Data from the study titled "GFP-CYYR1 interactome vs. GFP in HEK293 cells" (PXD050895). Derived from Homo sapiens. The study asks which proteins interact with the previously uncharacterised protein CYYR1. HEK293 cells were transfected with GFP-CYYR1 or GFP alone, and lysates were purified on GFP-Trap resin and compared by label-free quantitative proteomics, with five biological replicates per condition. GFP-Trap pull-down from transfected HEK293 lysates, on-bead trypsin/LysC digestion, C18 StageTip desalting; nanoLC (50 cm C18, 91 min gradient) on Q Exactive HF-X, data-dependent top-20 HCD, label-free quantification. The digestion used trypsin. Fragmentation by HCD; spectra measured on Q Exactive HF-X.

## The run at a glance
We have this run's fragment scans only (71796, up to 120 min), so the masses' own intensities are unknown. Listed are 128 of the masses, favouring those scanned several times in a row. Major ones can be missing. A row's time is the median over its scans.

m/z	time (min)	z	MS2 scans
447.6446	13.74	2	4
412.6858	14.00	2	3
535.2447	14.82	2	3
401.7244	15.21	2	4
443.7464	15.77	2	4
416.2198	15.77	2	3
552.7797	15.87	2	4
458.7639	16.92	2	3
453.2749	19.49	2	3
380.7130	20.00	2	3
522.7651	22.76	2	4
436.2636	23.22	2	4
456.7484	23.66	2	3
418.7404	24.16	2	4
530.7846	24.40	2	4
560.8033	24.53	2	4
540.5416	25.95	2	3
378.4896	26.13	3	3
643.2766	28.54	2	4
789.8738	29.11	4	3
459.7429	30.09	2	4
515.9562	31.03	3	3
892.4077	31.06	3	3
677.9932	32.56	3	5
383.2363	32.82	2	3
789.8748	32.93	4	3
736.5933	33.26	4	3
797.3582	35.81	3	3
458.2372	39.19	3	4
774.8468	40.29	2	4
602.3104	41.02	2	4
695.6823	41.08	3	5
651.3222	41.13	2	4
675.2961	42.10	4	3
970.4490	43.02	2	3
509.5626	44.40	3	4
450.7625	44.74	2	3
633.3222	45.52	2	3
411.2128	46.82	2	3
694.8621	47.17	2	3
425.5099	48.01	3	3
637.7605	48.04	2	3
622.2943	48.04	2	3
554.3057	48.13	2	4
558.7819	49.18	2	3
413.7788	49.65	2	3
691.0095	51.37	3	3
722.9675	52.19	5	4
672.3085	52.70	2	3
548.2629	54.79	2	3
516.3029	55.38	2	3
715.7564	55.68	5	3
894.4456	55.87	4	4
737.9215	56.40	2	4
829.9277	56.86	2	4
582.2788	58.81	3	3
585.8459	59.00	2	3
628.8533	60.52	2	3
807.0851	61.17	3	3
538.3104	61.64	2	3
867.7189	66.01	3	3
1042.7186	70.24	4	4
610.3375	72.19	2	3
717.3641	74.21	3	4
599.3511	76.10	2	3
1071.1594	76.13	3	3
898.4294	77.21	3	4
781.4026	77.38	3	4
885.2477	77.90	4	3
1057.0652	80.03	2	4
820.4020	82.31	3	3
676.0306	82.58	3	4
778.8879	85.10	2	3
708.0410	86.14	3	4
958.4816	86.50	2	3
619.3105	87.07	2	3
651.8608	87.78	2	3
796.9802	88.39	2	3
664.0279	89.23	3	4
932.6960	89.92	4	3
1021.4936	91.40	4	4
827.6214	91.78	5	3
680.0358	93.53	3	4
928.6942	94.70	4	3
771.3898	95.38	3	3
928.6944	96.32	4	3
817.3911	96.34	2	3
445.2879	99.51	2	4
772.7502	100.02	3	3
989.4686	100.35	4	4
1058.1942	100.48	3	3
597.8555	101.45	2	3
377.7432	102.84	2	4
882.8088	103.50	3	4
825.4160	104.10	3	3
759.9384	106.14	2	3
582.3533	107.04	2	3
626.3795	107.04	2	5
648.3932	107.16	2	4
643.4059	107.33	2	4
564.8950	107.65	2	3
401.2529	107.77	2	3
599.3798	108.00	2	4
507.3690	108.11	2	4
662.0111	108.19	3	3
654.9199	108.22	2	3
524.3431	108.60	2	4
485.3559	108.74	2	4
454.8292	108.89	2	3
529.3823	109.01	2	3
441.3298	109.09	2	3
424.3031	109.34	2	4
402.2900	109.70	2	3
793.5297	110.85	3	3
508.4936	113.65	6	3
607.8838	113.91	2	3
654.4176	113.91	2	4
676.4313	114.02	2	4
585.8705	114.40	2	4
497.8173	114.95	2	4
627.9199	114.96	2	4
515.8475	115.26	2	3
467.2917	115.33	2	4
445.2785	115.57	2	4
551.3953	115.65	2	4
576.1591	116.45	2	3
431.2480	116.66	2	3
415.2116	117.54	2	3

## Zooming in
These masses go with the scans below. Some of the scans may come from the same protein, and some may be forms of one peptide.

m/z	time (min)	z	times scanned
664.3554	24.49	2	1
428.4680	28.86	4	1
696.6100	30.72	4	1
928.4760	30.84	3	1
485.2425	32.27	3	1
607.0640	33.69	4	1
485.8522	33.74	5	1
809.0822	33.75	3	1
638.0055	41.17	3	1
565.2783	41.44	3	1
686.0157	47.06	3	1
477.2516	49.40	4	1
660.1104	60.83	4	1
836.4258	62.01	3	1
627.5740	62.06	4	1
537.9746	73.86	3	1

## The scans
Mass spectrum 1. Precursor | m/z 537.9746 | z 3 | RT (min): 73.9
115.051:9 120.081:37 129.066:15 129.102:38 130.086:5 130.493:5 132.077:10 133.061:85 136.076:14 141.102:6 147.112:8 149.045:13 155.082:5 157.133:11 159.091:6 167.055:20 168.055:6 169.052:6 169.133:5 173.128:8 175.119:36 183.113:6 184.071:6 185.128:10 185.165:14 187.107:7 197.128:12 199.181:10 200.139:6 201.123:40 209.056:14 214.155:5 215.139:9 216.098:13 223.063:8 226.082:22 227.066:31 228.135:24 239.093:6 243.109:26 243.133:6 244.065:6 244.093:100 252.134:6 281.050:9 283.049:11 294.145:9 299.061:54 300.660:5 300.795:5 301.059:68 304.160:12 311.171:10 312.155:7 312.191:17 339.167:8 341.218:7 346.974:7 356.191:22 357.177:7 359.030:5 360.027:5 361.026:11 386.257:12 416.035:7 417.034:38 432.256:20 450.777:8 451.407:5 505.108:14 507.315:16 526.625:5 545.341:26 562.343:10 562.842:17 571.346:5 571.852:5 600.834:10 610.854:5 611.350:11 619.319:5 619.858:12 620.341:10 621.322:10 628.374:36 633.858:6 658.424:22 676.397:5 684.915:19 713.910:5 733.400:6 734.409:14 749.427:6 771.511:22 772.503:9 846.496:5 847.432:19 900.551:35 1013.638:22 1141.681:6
Hits:
  DQINQLELLLKER (99%)
Protein: Golgin subfamily A member 4 (GOLGA4, Q13439)
Fragment assignments:
* 175.119 = y1+
* 216.098 = a2+
* 226.082 = b2-H2O+
* 227.066 = b2-NH3+
* 244.093 = b2+
* 304.160 = y2+
* 339.167 = b3-H2O+
* 356.191 = internal QIN
* 357.177 = b3+
* 386.257 = y6++
* 432.256 = y3+
* 450.777 = y7++
* 507.315 = y8++
* 545.341 = y4+
* 562.343 = y9-H2O++
* 562.842 = y9-NH3++
* 571.346 = y9++
* 571.852 = y9++ isotope
* 619.858 = y10-NH3++
* 628.374 = y10++
* 658.424 = y5+
* 676.397 = y11-NH3++
* 684.915 = y11++
* 771.511 = y6+
* 900.551 = y7+
* 1013.638 = y8+
* 1141.681 = y9+

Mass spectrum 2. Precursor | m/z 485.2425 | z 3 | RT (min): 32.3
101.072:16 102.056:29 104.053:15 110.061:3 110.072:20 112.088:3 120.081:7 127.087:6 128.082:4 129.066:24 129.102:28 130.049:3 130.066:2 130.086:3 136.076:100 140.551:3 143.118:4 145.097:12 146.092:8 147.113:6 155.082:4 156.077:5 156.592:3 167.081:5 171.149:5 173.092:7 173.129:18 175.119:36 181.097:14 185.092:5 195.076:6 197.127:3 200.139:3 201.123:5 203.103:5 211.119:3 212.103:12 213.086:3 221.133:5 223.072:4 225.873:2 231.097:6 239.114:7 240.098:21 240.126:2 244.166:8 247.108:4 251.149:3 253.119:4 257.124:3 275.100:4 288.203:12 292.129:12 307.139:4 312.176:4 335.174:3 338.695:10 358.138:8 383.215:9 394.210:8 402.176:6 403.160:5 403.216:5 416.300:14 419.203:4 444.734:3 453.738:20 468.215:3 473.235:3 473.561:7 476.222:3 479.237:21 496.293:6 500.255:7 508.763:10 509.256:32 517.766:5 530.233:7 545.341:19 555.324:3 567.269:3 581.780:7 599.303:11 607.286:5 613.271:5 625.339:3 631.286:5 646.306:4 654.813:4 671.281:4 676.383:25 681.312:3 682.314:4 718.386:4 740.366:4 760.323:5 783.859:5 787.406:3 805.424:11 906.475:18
Hits:
  QQYQTEMEKLR (99%)
Protein: Golgin subfamily A member 4 (GOLGA4, Q13439)
Fragment assignments:
* 101.072 = a1+
* 102.056 = imm E
* 104.053 = imm M
* 112.088 = imm R-NH3
* 136.076 = imm Y
* 175.119 = y1+
* 200.139 = y3-NH3++
* 203.103 = internal TE-CO
* 213.086 = internal TE-H2O
* 231.097 = internal TE
* 239.114 = b2-H2O+
* 240.098 = b2-NH3+
* 257.124 = b2+
* 288.203 = y2+
* 292.129 = internal QY
* 338.695 = y5++
* 394.210 = y6-H2O++
* 402.176 = b3-H2O+
* 403.160 = b3-NH3+
* 403.216 = y6++
* 416.300 = y3+
* 444.734 = y7-H2O++
* 453.738 = y7++
* 479.237 = precursor-H2O+++
* 508.763 = y8-H2O++
* 509.256 = y8-NH3++
* 517.766 = y8++
* 530.233 = b4-H2O+
* 545.341 = y4+
* 599.303 = y9++
* 631.286 = b5-H2O+
* 654.813 = y10-NH3++
* 676.383 = y5+
* 760.323 = b6-H2O+
* 787.406 = y6-H2O+
* 805.424 = y6+
* 906.475 = y7+

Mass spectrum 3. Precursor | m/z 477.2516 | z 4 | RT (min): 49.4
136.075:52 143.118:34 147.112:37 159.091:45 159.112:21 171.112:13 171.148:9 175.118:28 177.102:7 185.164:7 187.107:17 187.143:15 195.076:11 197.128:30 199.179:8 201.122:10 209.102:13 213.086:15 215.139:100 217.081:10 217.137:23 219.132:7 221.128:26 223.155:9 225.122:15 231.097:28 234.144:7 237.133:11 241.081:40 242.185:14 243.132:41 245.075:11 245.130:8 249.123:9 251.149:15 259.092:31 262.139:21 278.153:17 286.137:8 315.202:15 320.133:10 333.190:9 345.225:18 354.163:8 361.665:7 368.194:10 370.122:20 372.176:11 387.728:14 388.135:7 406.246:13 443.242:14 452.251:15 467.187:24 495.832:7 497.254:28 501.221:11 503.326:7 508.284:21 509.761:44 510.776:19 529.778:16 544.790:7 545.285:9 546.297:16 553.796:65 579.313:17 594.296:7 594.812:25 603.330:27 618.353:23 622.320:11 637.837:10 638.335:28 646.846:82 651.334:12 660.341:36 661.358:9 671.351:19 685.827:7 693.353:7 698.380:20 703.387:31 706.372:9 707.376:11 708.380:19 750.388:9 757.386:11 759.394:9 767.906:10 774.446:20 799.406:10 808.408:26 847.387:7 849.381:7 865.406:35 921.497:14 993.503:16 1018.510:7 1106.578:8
Hits:
  LEEELSVLKDQTDKMK (99%)
Protein: Golgin subfamily A member 4 (GOLGA4, Q13439)
Fragment assignments:
* 147.112 = y1+
* 215.139 = a2+
* 225.122 = b2-H2O+
* 243.132 = b2+
* 278.153 = y2+
* 354.163 = b3-H2O+
* 370.122 = internal EEE-H2O
* 372.176 = b3+
* 388.135 = internal EEE
* 406.246 = y3+
* 497.254 = y8++
* 501.221 = b4+
* 544.790 = y9-H2O++
* 545.285 = y9-NH3++
* 553.796 = y9++
* 594.812 = y10-NH3++
* 603.330 = y10++
* 622.320 = y5+
* 637.837 = y11-H2O++
* 638.335 = y11-NH3++
* 646.846 = y11++
* 693.353 = b12++
* 703.387 = y12++
* 759.394 = y13-NH3++
* 767.906 = y13++
* 847.387 = y7-H2O+
* 865.406 = y7+
* 993.503 = y8+
* 1106.578 = y9+
Probable co-eluting peptide: HAEEPWVHLHYYGLR (4+), giving y1+ 175.118, b2+ 209.102, y3+ 345.225, b4+ 467.187, y4+ 508.284, y5+ 671.351, y6+ 808.408, b7+ 849.381, y7+ 921.497

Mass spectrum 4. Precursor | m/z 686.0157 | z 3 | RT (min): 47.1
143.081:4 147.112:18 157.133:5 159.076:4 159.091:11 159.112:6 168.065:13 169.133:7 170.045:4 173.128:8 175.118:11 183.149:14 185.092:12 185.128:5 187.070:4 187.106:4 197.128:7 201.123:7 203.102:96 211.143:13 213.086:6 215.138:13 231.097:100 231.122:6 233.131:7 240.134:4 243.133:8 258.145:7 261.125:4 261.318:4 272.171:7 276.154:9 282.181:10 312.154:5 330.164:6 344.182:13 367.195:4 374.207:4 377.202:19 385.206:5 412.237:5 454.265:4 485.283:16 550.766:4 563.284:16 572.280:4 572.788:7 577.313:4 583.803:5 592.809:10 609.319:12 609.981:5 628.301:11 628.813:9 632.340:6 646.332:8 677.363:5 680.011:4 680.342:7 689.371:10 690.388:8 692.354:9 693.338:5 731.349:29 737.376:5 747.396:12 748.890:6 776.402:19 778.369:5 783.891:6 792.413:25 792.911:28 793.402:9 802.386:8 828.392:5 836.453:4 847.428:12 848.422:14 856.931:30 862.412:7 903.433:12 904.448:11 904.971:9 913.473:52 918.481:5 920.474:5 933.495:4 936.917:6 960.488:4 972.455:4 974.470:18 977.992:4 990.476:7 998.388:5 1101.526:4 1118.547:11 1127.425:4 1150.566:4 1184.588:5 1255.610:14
Hits:
  TELESLKHQQDALWTEK (99%)
Protein: Golgin subfamily A member 4 (GOLGA4, Q13439)
Fragment assignments:
* 147.112 = y1+
* 157.133 = internal AL-CO
* 159.076 = internal DA-CO
* 159.091 = imm W
* 173.128 = internal SL-CO
* 185.128 = internal AL
* 187.070 = internal DA
* 201.123 = internal SL
* 203.102 = a2+
* 213.086 = b2-H2O+
* 215.138 = internal EL-CO
* 231.097 = b2+
* 243.133 = internal EL
* 258.145 = y2-H2O+
* 276.154 = y2+
* 312.154 = internal LES-H2O
* 330.164 = internal LES
* 344.182 = b3+
* 374.207 = y6++
* 377.202 = y3+
* 550.766 = y9-H2O++
* 563.284 = y4+
* 609.319 = y15+++
* 628.301 = y10++
* 680.011 = precursor-H2O+++
* 680.342 = precursor-NH3+++
* 692.354 = y11++
* 747.396 = y6+
* 748.890 = y12++
* 783.891 = y13-NH3++
* 792.413 = y13++
* 792.911 = y13++ isotope
* 848.422 = y14-NH3++
* 856.931 = y14++
* 904.971 = y15-NH3++
* 913.473 = y15++
* 920.474 = b8-H2O+
* 977.992 = y16++
* 990.476 = y8+
* 1101.526 = y9-NH3+
* 1118.547 = y9+
* 1255.610 = y10+

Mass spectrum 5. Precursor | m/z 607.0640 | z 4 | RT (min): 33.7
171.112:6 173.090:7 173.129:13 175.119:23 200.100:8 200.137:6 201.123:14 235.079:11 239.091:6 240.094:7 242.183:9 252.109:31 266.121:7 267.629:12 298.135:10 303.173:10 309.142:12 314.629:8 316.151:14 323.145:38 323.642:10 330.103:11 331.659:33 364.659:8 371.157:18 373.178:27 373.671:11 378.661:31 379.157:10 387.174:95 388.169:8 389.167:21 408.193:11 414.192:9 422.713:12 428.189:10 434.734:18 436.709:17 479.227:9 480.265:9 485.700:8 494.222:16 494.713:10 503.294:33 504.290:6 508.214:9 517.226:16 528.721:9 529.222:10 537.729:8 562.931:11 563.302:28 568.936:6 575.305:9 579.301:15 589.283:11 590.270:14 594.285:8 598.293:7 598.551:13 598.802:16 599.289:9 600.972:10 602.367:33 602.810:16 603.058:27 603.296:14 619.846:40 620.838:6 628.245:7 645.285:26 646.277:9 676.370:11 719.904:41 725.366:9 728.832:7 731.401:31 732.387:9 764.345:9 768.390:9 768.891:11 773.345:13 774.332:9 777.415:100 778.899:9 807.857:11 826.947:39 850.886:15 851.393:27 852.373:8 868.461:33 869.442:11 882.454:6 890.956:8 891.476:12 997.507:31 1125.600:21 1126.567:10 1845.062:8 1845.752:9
Hits:
  NHHQQQVDSIIKEHEVSIQR (99%)
Protein: Golgin subfamily A member 4 (GOLGA4, Q13439)
Fragment assignments:
* 173.129 = internal SI-CO
* 175.119 = y1+
* 201.123 = internal SI
* 235.079 = b2-NH3+
* 252.109 = b2+
* 303.173 = y2+
* 314.629 = b5-NH3++
* 316.151 = internal DSI
* 323.145 = b5++
* 371.157 = b3-H2O+
* 378.661 = b6-NH3++
* 387.174 = b6++
* 389.167 = b3+
* 434.734 = y7++
* 436.709 = b7++
* 480.265 = y12+++
* 494.222 = b8++
* 503.294 = y4+
* 517.226 = b4+
* 529.222 = b9-NH3++
* 563.302 = y9++
* 594.285 = b10++
* 602.367 = y5+
* 602.810 = precursor-NH3++++
* 603.058 = precursor-NH3++++ isotope
* 619.846 = y10++
* 645.285 = b5+
* 719.904 = y12++
* 731.401 = y6+
* 773.345 = b6+
* 777.415 = y13++
* 826.947 = y14++
* 868.461 = y7+
* 997.507 = y8+
* 1125.600 = y9+

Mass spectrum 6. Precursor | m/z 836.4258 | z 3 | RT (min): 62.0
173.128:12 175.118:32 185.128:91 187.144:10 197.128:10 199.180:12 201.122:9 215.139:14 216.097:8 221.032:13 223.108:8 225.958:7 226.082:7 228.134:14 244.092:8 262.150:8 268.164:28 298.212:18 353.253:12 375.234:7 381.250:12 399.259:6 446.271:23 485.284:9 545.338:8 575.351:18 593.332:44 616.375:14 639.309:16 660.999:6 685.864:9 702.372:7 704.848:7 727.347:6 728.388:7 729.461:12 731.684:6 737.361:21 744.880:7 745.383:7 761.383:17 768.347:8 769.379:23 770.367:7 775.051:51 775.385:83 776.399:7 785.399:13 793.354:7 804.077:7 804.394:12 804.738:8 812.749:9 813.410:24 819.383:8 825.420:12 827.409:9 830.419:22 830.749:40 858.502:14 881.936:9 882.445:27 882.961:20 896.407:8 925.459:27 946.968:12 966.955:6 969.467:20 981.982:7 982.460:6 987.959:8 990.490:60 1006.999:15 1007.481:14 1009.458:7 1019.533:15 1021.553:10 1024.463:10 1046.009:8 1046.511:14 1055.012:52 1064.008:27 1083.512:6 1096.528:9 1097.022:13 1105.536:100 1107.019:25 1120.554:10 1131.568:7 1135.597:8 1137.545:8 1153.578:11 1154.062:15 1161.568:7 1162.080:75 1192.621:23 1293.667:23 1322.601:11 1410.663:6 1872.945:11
Hits:
  AILTESENKLRDLQQEAETYR (99%)
Protein: Golgin subfamily A member 4 (GOLGA4, Q13439)
Fragment assignments:
* 175.118 = y1+
* 185.128 = b2+
* 187.144 = internal LT-CO
* 197.128 = internal LT-H2O
* 215.139 = internal LT
* 216.097 = internal EN-CO
* 226.082 = internal EN-H2O
* 244.092 = internal EN
* 298.212 = b3+
* 381.250 = b4-H2O+
* 399.259 = b4+
* 639.309 = y5+
* 685.864 = b12++
* 704.848 = y11++
* 737.361 = y18+++
* 761.383 = y12++
* 768.347 = y6+
* 775.051 = y19+++
* 775.385 = y19+++ isotope
* 812.749 = y20+++
* 825.420 = y13++
* 830.419 = precursor-H2O+++
* 830.749 = precursor-NH3+++
* 882.445 = y14++
* 896.407 = y7+
* 946.968 = y15++
* 981.982 = y16-NH3++
* 990.490 = y16++
* 1024.463 = y8+
* 1046.009 = y17-H2O++
* 1046.511 = y17-NH3++
* 1055.012 = y17++
* 1096.528 = y18-H2O++
* 1097.022 = y18-NH3++
* 1105.536 = y18++
* 1137.545 = y9+
* 1153.578 = y19-NH3++
* 1162.080 = y19++
Probable co-eluting peptide: YSQTGNYELAVALSR (2+), giving y2+ 262.150, y3+ 375.234, y4+ 446.271, y5+ 545.338, y6+ 616.375, y7+ 729.461, y8+ 858.502, y11+ 1192.621, y12+ 1293.667

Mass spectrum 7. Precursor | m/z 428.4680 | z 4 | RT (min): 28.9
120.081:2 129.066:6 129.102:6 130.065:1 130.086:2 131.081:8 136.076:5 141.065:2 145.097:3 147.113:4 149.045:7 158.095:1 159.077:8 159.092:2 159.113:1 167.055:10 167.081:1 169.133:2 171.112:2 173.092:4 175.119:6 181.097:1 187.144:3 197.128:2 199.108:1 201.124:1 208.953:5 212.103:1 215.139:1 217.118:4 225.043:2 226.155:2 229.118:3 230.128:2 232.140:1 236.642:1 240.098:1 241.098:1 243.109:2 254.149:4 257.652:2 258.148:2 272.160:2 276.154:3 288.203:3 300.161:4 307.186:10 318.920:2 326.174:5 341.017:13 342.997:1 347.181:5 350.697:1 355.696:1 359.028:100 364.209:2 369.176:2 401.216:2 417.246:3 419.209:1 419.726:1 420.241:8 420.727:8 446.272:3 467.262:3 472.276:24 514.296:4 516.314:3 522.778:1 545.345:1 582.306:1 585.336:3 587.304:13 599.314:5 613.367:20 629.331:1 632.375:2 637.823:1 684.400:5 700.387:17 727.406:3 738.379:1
Hits:
  QQYQTEMEKLREK (90%)
Protein: Golgin subfamily A member 4 (GOLGA4, Q13439)
Fragment assignments:
* 129.102 = y1-H2O+
* 130.086 = y1-NH3+
* 136.076 = imm Y
* 147.113 = y1+
* 240.098 = b2-NH3+
* 276.154 = y2+
* 467.262 = y7++
* 522.778 = y8-H2O++
* 582.306 = y9++
* 637.823 = y10-NH3++
Probable co-eluting peptide: TAVAPIER (2+), giving b2+ 173.092, y1+ 175.119, b3+ 272.160, y3+ 417.246, y4+ 514.296, y5+ 585.336, y6+ 684.400

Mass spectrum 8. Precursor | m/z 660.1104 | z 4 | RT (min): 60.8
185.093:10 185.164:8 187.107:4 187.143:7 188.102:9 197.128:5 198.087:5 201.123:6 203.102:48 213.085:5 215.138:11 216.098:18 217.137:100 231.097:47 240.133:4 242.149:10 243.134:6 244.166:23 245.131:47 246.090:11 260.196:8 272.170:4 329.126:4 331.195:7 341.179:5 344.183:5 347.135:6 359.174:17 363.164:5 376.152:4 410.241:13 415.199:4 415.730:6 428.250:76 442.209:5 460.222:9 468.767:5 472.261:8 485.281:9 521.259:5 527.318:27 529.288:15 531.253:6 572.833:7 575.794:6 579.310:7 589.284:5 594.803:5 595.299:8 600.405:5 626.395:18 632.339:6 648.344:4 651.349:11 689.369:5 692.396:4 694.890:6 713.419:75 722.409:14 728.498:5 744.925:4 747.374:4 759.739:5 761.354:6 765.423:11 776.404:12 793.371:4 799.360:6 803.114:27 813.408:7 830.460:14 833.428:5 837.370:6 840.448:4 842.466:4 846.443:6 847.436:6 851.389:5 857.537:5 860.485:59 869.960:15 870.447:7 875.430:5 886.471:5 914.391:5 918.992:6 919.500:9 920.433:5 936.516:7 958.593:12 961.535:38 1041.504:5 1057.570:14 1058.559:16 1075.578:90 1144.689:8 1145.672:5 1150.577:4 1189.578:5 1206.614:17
Compared with scan 4, this peptide measures about 581.39 Da heavier. Recurring here: scan 4's b2+ and b3+. Shifted by that mass, divided by the ion's charge: scan 4's y1+ to 728.498 (y6+ here), y2+ to 857.537 (y7+ here), y3+ to 958.593 (y8+ here), y4+ to 1144.689 (y9+ here), y10++ to 918.992 (y15++ here).
Hits:
  TELESLKHQQDALWTEKLQVLK (99%)
Protein: Golgin subfamily A member 4 (GOLGA4, Q13439)
Fragment assignments:
* 203.102 = a2+
* 213.085 = b2-H2O+
* 231.097 = b2+
* 244.166 = y4++
* 260.196 = y2+
* 344.183 = b3+
* 572.833 = y9++
* 600.405 = y5+
* 713.419 = y12-H2O++
* 722.409 = y12++
* 728.498 = y6+
* 747.374 = b13++
* 765.423 = y19+++
* 803.114 = y20+++
* 857.537 = y7+
* 918.992 = y15++
* 919.500 = y15++ isotope
* 958.593 = y8+
* 1144.689 = y9+
Probable co-eluting peptide: IMNTFSVVPSPK (2+), giving b2+ 245.131, y3+ 331.195, b3+ 359.174, y4+ 428.250, b4+ 460.222, y5+ 527.318, y8+ 860.485, y9+ 961.535, y10+ 1075.578, y11+ 1206.614

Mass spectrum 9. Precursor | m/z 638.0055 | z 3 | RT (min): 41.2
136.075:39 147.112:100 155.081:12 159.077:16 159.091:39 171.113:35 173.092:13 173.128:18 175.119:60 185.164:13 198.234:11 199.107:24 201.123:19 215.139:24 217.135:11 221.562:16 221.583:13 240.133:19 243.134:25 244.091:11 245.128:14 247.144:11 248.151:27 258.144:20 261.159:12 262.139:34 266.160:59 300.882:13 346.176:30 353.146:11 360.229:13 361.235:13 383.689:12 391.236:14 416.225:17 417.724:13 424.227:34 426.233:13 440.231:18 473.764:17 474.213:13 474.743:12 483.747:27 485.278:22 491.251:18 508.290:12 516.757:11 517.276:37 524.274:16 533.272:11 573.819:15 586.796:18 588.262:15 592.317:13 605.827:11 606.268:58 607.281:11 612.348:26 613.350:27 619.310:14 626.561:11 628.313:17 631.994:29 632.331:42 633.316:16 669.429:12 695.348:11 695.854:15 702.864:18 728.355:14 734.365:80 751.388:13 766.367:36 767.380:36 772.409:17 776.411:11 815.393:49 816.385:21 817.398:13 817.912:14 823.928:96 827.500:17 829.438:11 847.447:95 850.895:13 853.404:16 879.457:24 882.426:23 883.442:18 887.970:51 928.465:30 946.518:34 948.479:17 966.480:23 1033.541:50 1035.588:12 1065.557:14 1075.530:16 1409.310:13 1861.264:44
Hits:
  HKLEEELSVLKDQTDK (99%)
Protein: Golgin subfamily A member 4 (GOLGA4, Q13439)
Fragment assignments:
* 147.112 = y1+
* 173.092 = y3-H2O++
* 173.128 = internal LS-CO
* 201.123 = internal LS
* 215.139 = internal LE-CO
* 243.134 = internal LE
* 244.091 = internal DQ
* 248.151 = b2-H2O+
* 262.139 = y2+
* 266.160 = b2+
* 361.235 = b3-H2O+
* 383.689 = b6++
* 424.227 = y7++
* 440.231 = b7++
* 473.764 = y8++
* 474.213 = y4-NH3+
* 474.743 = b8-H2O++
* 483.747 = b8++
* 491.251 = y4+
* 508.290 = b4+
* 517.276 = y9++
* 524.274 = b9-H2O++
* 533.272 = b9++
* 573.819 = y10++
* 588.262 = y5-H2O+
* 592.317 = y15+++
* 606.268 = y5+
* 619.310 = b5-H2O+
* 631.994 = precursor-H2O+++
* 632.331 = precursor-NH3+++
* 702.864 = y12++
* 734.365 = y6+
* 766.367 = b6+
* 767.380 = y13++
* 823.928 = y14++
* 829.438 = y7-H2O+
* 847.447 = y7+
* 879.457 = b7+
* 883.442 = b15++
* 887.970 = y15++
* 946.518 = y8+
* 948.479 = b8-H2O+
* 966.480 = b8+
* 1033.541 = y9+
* 1065.557 = b9+

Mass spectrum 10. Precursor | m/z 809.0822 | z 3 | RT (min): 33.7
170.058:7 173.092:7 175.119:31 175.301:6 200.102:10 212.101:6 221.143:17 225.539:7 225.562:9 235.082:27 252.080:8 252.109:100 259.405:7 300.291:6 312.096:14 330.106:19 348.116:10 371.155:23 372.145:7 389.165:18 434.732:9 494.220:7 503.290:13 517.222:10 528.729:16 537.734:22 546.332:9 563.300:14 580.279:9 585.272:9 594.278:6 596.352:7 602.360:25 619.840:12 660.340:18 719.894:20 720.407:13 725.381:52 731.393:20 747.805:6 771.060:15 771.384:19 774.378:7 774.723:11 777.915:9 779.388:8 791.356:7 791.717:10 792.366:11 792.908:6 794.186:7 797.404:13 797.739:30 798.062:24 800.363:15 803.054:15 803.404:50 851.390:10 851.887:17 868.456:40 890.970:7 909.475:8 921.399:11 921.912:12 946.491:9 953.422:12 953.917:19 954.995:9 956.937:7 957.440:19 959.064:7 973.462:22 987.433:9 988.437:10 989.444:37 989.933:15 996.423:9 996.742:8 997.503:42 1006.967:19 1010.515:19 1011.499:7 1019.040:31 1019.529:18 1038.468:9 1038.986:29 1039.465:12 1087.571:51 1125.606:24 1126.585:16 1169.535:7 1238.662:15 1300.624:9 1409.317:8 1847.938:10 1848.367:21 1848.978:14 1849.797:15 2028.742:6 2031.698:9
The same neutral mass as scan 5, at another charge and at about the same time. Shared peaks include scan 5's y6+, y7+, y7++, y8+, y9+, y9++, y10++ and y12++.
Hits:
  NHHQQQVDSIIKEHEVSIQR (99%)
Protein: Golgin subfamily A member 4 (GOLGA4, Q13439)
Fragment assignments:
* 175.119 = y1+
* 235.082 = b2-NH3+
* 252.109 = b2+
* 371.155 = b3-H2O+
* 372.145 = b3-NH3+
* 389.165 = b3+
* 434.732 = y7++
* 494.220 = b8++
* 503.290 = y4+
* 517.222 = b4+
* 528.729 = b9-H2O++
* 537.734 = b9++
* 563.300 = y9++
* 585.272 = b10-H2O++
* 594.278 = b10++
* 602.360 = y5+
* 619.840 = y10++
* 719.894 = y12++
* 725.381 = y18+++
* 731.393 = y6+
* 771.060 = y19+++
* 779.388 = b13++
* 803.404 = precursor-NH3+++
* 868.456 = y7+
* 890.970 = y15++
* 946.491 = y16-NH3++
* 954.995 = y16++
* 987.433 = b8+
* 988.437 = b8+ isotope
* 997.503 = y8+
* 1010.515 = y17-NH3++
* 1019.040 = y17++
* 1087.571 = y18++
* 1125.606 = y9+
* 1169.535 = b10-H2O+
* 1238.662 = y10+
* 1300.624 = b11+

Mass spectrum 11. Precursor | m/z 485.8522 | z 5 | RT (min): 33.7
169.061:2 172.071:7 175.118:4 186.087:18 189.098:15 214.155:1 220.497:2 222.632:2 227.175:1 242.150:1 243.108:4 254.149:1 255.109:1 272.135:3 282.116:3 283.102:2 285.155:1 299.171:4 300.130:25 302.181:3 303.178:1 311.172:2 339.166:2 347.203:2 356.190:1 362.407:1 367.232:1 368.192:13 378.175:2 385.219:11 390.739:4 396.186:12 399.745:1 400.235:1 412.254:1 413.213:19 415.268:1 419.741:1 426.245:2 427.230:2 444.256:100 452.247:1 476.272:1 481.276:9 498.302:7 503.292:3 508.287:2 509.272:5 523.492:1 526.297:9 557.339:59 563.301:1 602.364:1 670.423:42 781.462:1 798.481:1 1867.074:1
Same neutral mass as scan 10, at another charge and at about the same time. The peaks in common include that scan's y1+, y4+, y5+ and y9++.
Hits:
  NHHQQQVDSIIKEHEVSIQR (90%)
Protein: Golgin subfamily A member 4 (GOLGA4, Q13439)
Fragment assignments:
* 175.118 = y1+
* 303.178 = y2+
* 378.175 = b6-H2O++
* 503.292 = y4+
* 563.301 = y9++
* 602.364 = y5+
Probable co-eluting peptide: GGGQIIPTAR (2+), giving b3+ 172.071, b4+ 300.130, y3+ 347.203, b5+ 413.213, y4+ 444.256, b6+ 526.297, y5+ 557.339, y6+ 670.423, y7+ 798.481

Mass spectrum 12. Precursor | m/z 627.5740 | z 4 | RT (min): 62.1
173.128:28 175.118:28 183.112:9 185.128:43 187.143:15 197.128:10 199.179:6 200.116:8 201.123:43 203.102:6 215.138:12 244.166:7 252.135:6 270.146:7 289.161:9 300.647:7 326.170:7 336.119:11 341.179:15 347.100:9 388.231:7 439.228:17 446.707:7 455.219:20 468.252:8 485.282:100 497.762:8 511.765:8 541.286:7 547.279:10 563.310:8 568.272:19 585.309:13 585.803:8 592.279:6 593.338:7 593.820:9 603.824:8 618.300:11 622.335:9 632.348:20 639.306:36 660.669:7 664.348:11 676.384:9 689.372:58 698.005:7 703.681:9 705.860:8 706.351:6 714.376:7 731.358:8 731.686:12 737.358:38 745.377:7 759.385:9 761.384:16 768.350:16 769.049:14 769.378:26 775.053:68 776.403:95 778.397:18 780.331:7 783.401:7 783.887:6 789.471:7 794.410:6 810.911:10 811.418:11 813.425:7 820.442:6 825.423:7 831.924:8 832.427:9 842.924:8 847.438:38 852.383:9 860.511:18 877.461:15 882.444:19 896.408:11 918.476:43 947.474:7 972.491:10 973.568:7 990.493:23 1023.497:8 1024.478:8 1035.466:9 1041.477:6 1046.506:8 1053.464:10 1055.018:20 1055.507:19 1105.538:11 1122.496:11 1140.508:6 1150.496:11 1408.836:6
Same neutral mass as scan 6, at another charge and at about the same time. Shared peaks include scan 6's y12++, y13++, y14++, y16++, y17++, y18++, y18+++ and y19+++.
Hits:
  AILTESENKLRDLQQEAETYR (99%)
Protein: Golgin subfamily A member 4 (GOLGA4, Q13439)
Fragment assignments:
* 175.118 = y1+
* 185.128 = b2+
* 439.228 = y3+
* 568.272 = y4+
* 639.306 = y5+
* 660.669 = y16+++
* 703.681 = y17+++
* 737.358 = y18+++
* 761.384 = y12++
* 768.350 = y6+
* 775.053 = y19+++
* 778.397 = b20+++
* 825.423 = y13++
* 882.444 = y14++
* 896.408 = y7+
* 990.493 = y16++
* 1024.478 = y8+
* 1046.506 = y17-NH3++
* 1055.018 = y17++
* 1105.538 = y18++
Probable co-eluting peptide: KNGGLGHMNIALLSDLTK (3+), giving b7+ 664.348, y6+ 676.384, y7+ 789.471, y8+ 860.511

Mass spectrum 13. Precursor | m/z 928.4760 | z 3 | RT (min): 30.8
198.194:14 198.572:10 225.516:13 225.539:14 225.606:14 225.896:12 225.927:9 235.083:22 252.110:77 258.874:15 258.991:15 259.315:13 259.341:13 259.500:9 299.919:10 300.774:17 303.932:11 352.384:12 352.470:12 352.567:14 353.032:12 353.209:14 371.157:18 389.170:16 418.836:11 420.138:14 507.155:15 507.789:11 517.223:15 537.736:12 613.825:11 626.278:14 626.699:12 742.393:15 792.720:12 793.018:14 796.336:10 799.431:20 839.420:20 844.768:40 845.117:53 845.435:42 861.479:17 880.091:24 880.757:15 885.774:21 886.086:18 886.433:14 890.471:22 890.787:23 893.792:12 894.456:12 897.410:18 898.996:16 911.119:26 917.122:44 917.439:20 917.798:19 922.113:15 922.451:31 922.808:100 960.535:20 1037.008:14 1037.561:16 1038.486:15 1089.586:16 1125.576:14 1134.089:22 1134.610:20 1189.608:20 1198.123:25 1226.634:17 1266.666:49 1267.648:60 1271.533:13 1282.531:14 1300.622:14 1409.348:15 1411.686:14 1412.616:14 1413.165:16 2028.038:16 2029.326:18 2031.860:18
Compared with scan 5, the neutral mass is about 358.18 Da heavier. The peaks in common include scan 5's b2+, b3+ and b4+. Moved by the same mass, divided by the ion's charge: that scan's y4+ to 861.479 (y7+ here), y5+ to 960.535 (y8+ here), y6+ to 1089.586 (y9+ here), y7+ to 1226.634 (y10+ here), y7++ to 613.825 (y10++ here).
Hits:
  NHHQQQVDSIIKEHEVSIQRTEK (90%)
Protein: Golgin subfamily A member 4 (GOLGA4, Q13439)
Fragment assignments:
* 235.083 = b2-NH3+
* 252.110 = b2+
* 371.157 = b3-H2O+
* 389.170 = b3+
* 517.223 = b4+
* 537.736 = b9++
* 613.825 = y10++
* 742.393 = y12++
* 839.420 = b14-NH3++
* 844.768 = y21+++
* 861.479 = y7+
* 890.471 = y15-NH3++
* 898.996 = y15++
* 922.451 = precursor-H2O+++
* 922.808 = precursor-NH3+++
* 960.535 = y8+
* 1089.586 = y9+
* 1125.576 = y19-NH3++
* 1134.089 = y19++
* 1189.608 = y20-NH3++
* 1198.123 = y20++
* 1226.634 = y10+
* 1266.666 = y21++
* 1300.622 = b11+
* 1411.686 = b12-NH3+

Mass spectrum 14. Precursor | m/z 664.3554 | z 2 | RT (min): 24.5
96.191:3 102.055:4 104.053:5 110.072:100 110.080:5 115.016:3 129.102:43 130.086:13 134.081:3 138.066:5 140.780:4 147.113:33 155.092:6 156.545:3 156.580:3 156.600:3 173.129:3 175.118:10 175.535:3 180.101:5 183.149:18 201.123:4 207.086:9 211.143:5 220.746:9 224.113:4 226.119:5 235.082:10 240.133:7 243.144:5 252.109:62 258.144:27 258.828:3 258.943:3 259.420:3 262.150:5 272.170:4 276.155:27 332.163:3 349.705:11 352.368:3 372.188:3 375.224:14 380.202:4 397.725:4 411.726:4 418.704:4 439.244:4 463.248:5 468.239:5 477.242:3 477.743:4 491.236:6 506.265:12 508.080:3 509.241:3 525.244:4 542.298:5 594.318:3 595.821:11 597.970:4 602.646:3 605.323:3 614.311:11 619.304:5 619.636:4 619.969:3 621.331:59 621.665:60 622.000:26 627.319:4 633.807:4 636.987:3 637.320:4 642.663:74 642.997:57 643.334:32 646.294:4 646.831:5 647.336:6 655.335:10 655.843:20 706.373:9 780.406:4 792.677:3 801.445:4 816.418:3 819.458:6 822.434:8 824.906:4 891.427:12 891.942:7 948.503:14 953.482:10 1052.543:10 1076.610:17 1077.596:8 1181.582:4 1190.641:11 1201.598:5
Hits:
  HNKEITVMVEK (99%)
Protein: Golgin subfamily A member 4 (GOLGA4, Q13439)
Fragment assignments:
* 102.055 = imm E
* 104.053 = imm M
* 110.072 = imm H
* 129.102 = y1-H2O+
* 130.086 = y1-NH3+
* 147.113 = y1+
* 173.129 = internal TV-CO
* 201.123 = internal TV
* 224.113 = a2+
* 235.082 = b2-NH3+
* 243.144 = internal NK
* 252.109 = b2+
* 258.144 = y2-H2O+
* 276.155 = y2+
* 332.163 = internal TVM
* 372.188 = internal NKE
* 375.224 = y3+
* 380.202 = b3+
* 411.726 = b7++
* 468.239 = b8-H2O++
* 477.242 = b8++
* 491.236 = b4-H2O+
* 506.265 = y4+
* 509.241 = b4+
* 595.821 = y10++
* 605.323 = y5+
* 655.335 = precursor-H2O++
* 655.843 = precursor-NH3++
* 706.373 = y6+
* 801.445 = y7-H2O+
* 819.458 = y7+
* 822.434 = b7+
* 948.503 = y8+
* 953.482 = b8+
* 1052.543 = b9+
* 1076.610 = y9+
* 1181.582 = b10+
* 1190.641 = y10+

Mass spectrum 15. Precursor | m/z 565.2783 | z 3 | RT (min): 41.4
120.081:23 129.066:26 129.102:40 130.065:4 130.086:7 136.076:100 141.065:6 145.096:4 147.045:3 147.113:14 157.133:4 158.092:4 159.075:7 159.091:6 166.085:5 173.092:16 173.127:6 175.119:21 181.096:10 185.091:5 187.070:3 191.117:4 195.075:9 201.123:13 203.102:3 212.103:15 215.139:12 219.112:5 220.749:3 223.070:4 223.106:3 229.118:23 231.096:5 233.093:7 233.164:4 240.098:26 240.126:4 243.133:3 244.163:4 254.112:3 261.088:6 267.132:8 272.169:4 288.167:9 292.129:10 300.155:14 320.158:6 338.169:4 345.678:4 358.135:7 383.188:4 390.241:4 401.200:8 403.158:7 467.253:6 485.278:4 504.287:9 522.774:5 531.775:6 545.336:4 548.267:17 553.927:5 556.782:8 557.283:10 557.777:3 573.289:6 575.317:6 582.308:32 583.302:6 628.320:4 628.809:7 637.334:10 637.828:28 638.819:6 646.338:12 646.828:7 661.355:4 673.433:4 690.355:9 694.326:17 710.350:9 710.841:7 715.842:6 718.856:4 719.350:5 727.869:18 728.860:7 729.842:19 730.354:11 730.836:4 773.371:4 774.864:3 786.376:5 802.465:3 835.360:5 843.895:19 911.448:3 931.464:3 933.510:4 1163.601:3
Hits:
  [-17.0265]-QQYQTEMEKLREK (99%)
Protein: Golgin subfamily A member 4 (GOLGA4, Q13439)
Fragment assignments:
* 129.102 = y1-H2O+
* 130.086 = y1-NH3+
* 136.076 = imm Y
* 147.113 = y1+
* 212.103 = a2+
* 223.070 = b2-NH3+
* 240.098 = b2+
* 403.158 = b3+
* 522.774 = y8-H2O++
* 531.775 = y8++
* 545.336 = y4+
* 582.308 = y9++
* 637.334 = y10-H2O++
* 637.828 = y10-NH3++
* 646.338 = y10++
* 673.433 = y5+
* 718.856 = y11-H2O++
* 719.350 = y11-NH3++
* 727.869 = y11++
* 802.465 = y6+
* 933.510 = y7+
* 1163.601 = y9+

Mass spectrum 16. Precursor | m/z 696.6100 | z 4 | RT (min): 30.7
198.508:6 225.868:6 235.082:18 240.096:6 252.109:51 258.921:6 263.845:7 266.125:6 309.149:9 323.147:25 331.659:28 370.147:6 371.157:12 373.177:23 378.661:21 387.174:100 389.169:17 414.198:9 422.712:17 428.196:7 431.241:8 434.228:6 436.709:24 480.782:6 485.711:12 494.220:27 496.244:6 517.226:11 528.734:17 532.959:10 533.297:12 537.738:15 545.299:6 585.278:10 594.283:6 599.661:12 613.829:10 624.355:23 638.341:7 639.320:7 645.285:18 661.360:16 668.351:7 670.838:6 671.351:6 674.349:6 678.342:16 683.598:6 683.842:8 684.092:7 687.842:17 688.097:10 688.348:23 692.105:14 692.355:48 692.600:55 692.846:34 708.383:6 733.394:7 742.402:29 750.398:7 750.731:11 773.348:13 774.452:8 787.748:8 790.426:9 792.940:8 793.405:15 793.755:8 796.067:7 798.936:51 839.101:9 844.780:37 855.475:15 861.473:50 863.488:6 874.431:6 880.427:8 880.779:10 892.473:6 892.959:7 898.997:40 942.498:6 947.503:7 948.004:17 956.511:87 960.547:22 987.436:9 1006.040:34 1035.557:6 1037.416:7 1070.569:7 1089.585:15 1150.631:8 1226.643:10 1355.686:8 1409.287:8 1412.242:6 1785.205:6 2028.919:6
Same neutral mass as scan 13, in a different charge state and at about the same time. Shared peaks include scan 13's y7+, y8+, y9+, y10+, y10++, y12++, y15++ and y21+++.
Hits:
  NHHQQQVDSIIKEHEVSIQRTEK (99%)
Protein: Golgin subfamily A member 4 (GOLGA4, Q13439)
Fragment assignments:
* 235.082 = b2-NH3+
* 252.109 = b2+
* 266.125 = internal HQ
* 323.147 = b5++
* 371.157 = b3-H2O+
* 378.661 = b6-NH3++
* 387.174 = b6++
* 389.169 = b3+
* 428.196 = b7-NH3++
* 431.241 = y7++
* 436.709 = b7++
* 480.782 = y8++
* 485.711 = b8-NH3++
* 494.220 = b8++
* 517.226 = b4+
* 528.734 = b9-H2O++
* 532.959 = y13+++
* 533.297 = y4+
* 537.738 = b9++
* 545.299 = y9++
* 585.278 = b10-H2O++
* 594.283 = b10++
* 599.661 = y15+++
* 613.829 = y10++
* 645.285 = b5+
* 661.360 = y5+
* 678.342 = y11++
* 692.105 = precursor-H2O++++
* 692.355 = precursor-NH3++++
* 692.600 = precursor-NH3++++ isotope
* 692.846 = precursor-NH3++++ 2nd isotope
* 733.394 = y12-H2O++
* 742.402 = y12++
* 773.348 = b6+
* 774.452 = y6+
* 790.426 = y13-NH3++
* 798.936 = y13++
* 844.780 = y21+++
* 855.475 = y14++
* 861.473 = y7+
* 898.997 = y15++
* 947.503 = y16-H2O++
* 948.004 = y16-NH3++
* 956.511 = y16++
* 960.547 = y8+
* 987.436 = b8+
* 1006.040 = y17++
* 1089.585 = y9+
* 1226.643 = y10+
* 1355.686 = y11+

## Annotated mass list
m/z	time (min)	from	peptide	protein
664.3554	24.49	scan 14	HNKEITVMVEK	GOLGA4
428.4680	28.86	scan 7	QQYQTEMEKLREK	GOLGA4
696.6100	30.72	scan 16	NHHQQQVDSIIKEHEVSIQRTEK	GOLGA4
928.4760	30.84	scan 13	NHHQQQVDSIIKEHEVSIQRTEK	GOLGA4
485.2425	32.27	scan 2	QQYQTEMEKLR	GOLGA4
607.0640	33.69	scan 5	NHHQQQVDSIIKEHEVSIQR	GOLGA4
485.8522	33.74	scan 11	NHHQQQVDSIIKEHEVSIQR	GOLGA4
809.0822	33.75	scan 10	NHHQQQVDSIIKEHEVSIQR	GOLGA4
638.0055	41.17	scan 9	HKLEEELSVLKDQTDK	GOLGA4
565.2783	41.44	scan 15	[-17.0265]-QQYQTEMEKLREK	GOLGA4
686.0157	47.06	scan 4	TELESLKHQQDALWTEK	GOLGA4
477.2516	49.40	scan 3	LEEELSVLKDQTDKMK	GOLGA4
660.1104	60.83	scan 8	TELESLKHQQDALWTEKLQVLK	GOLGA4
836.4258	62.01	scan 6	AILTESENKLRDLQQEAETYR	GOLGA4
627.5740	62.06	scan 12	AILTESENKLRDLQQEAETYR	GOLGA4
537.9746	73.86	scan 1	DQINQLELLLKER	GOLGA4

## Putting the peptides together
- Scans 1, 2, 3, 4, 5, 6, 7, 8, 9, 10, 11, 12, 13, 14, 15 and 16: 11 peptides of Golgin subfamily A member 4 (GOLGA4, Q13439). These scans cover residues 546-566, 601-611, 614-648, 701-718, 730-752 and 756-768 of its 2230 residues.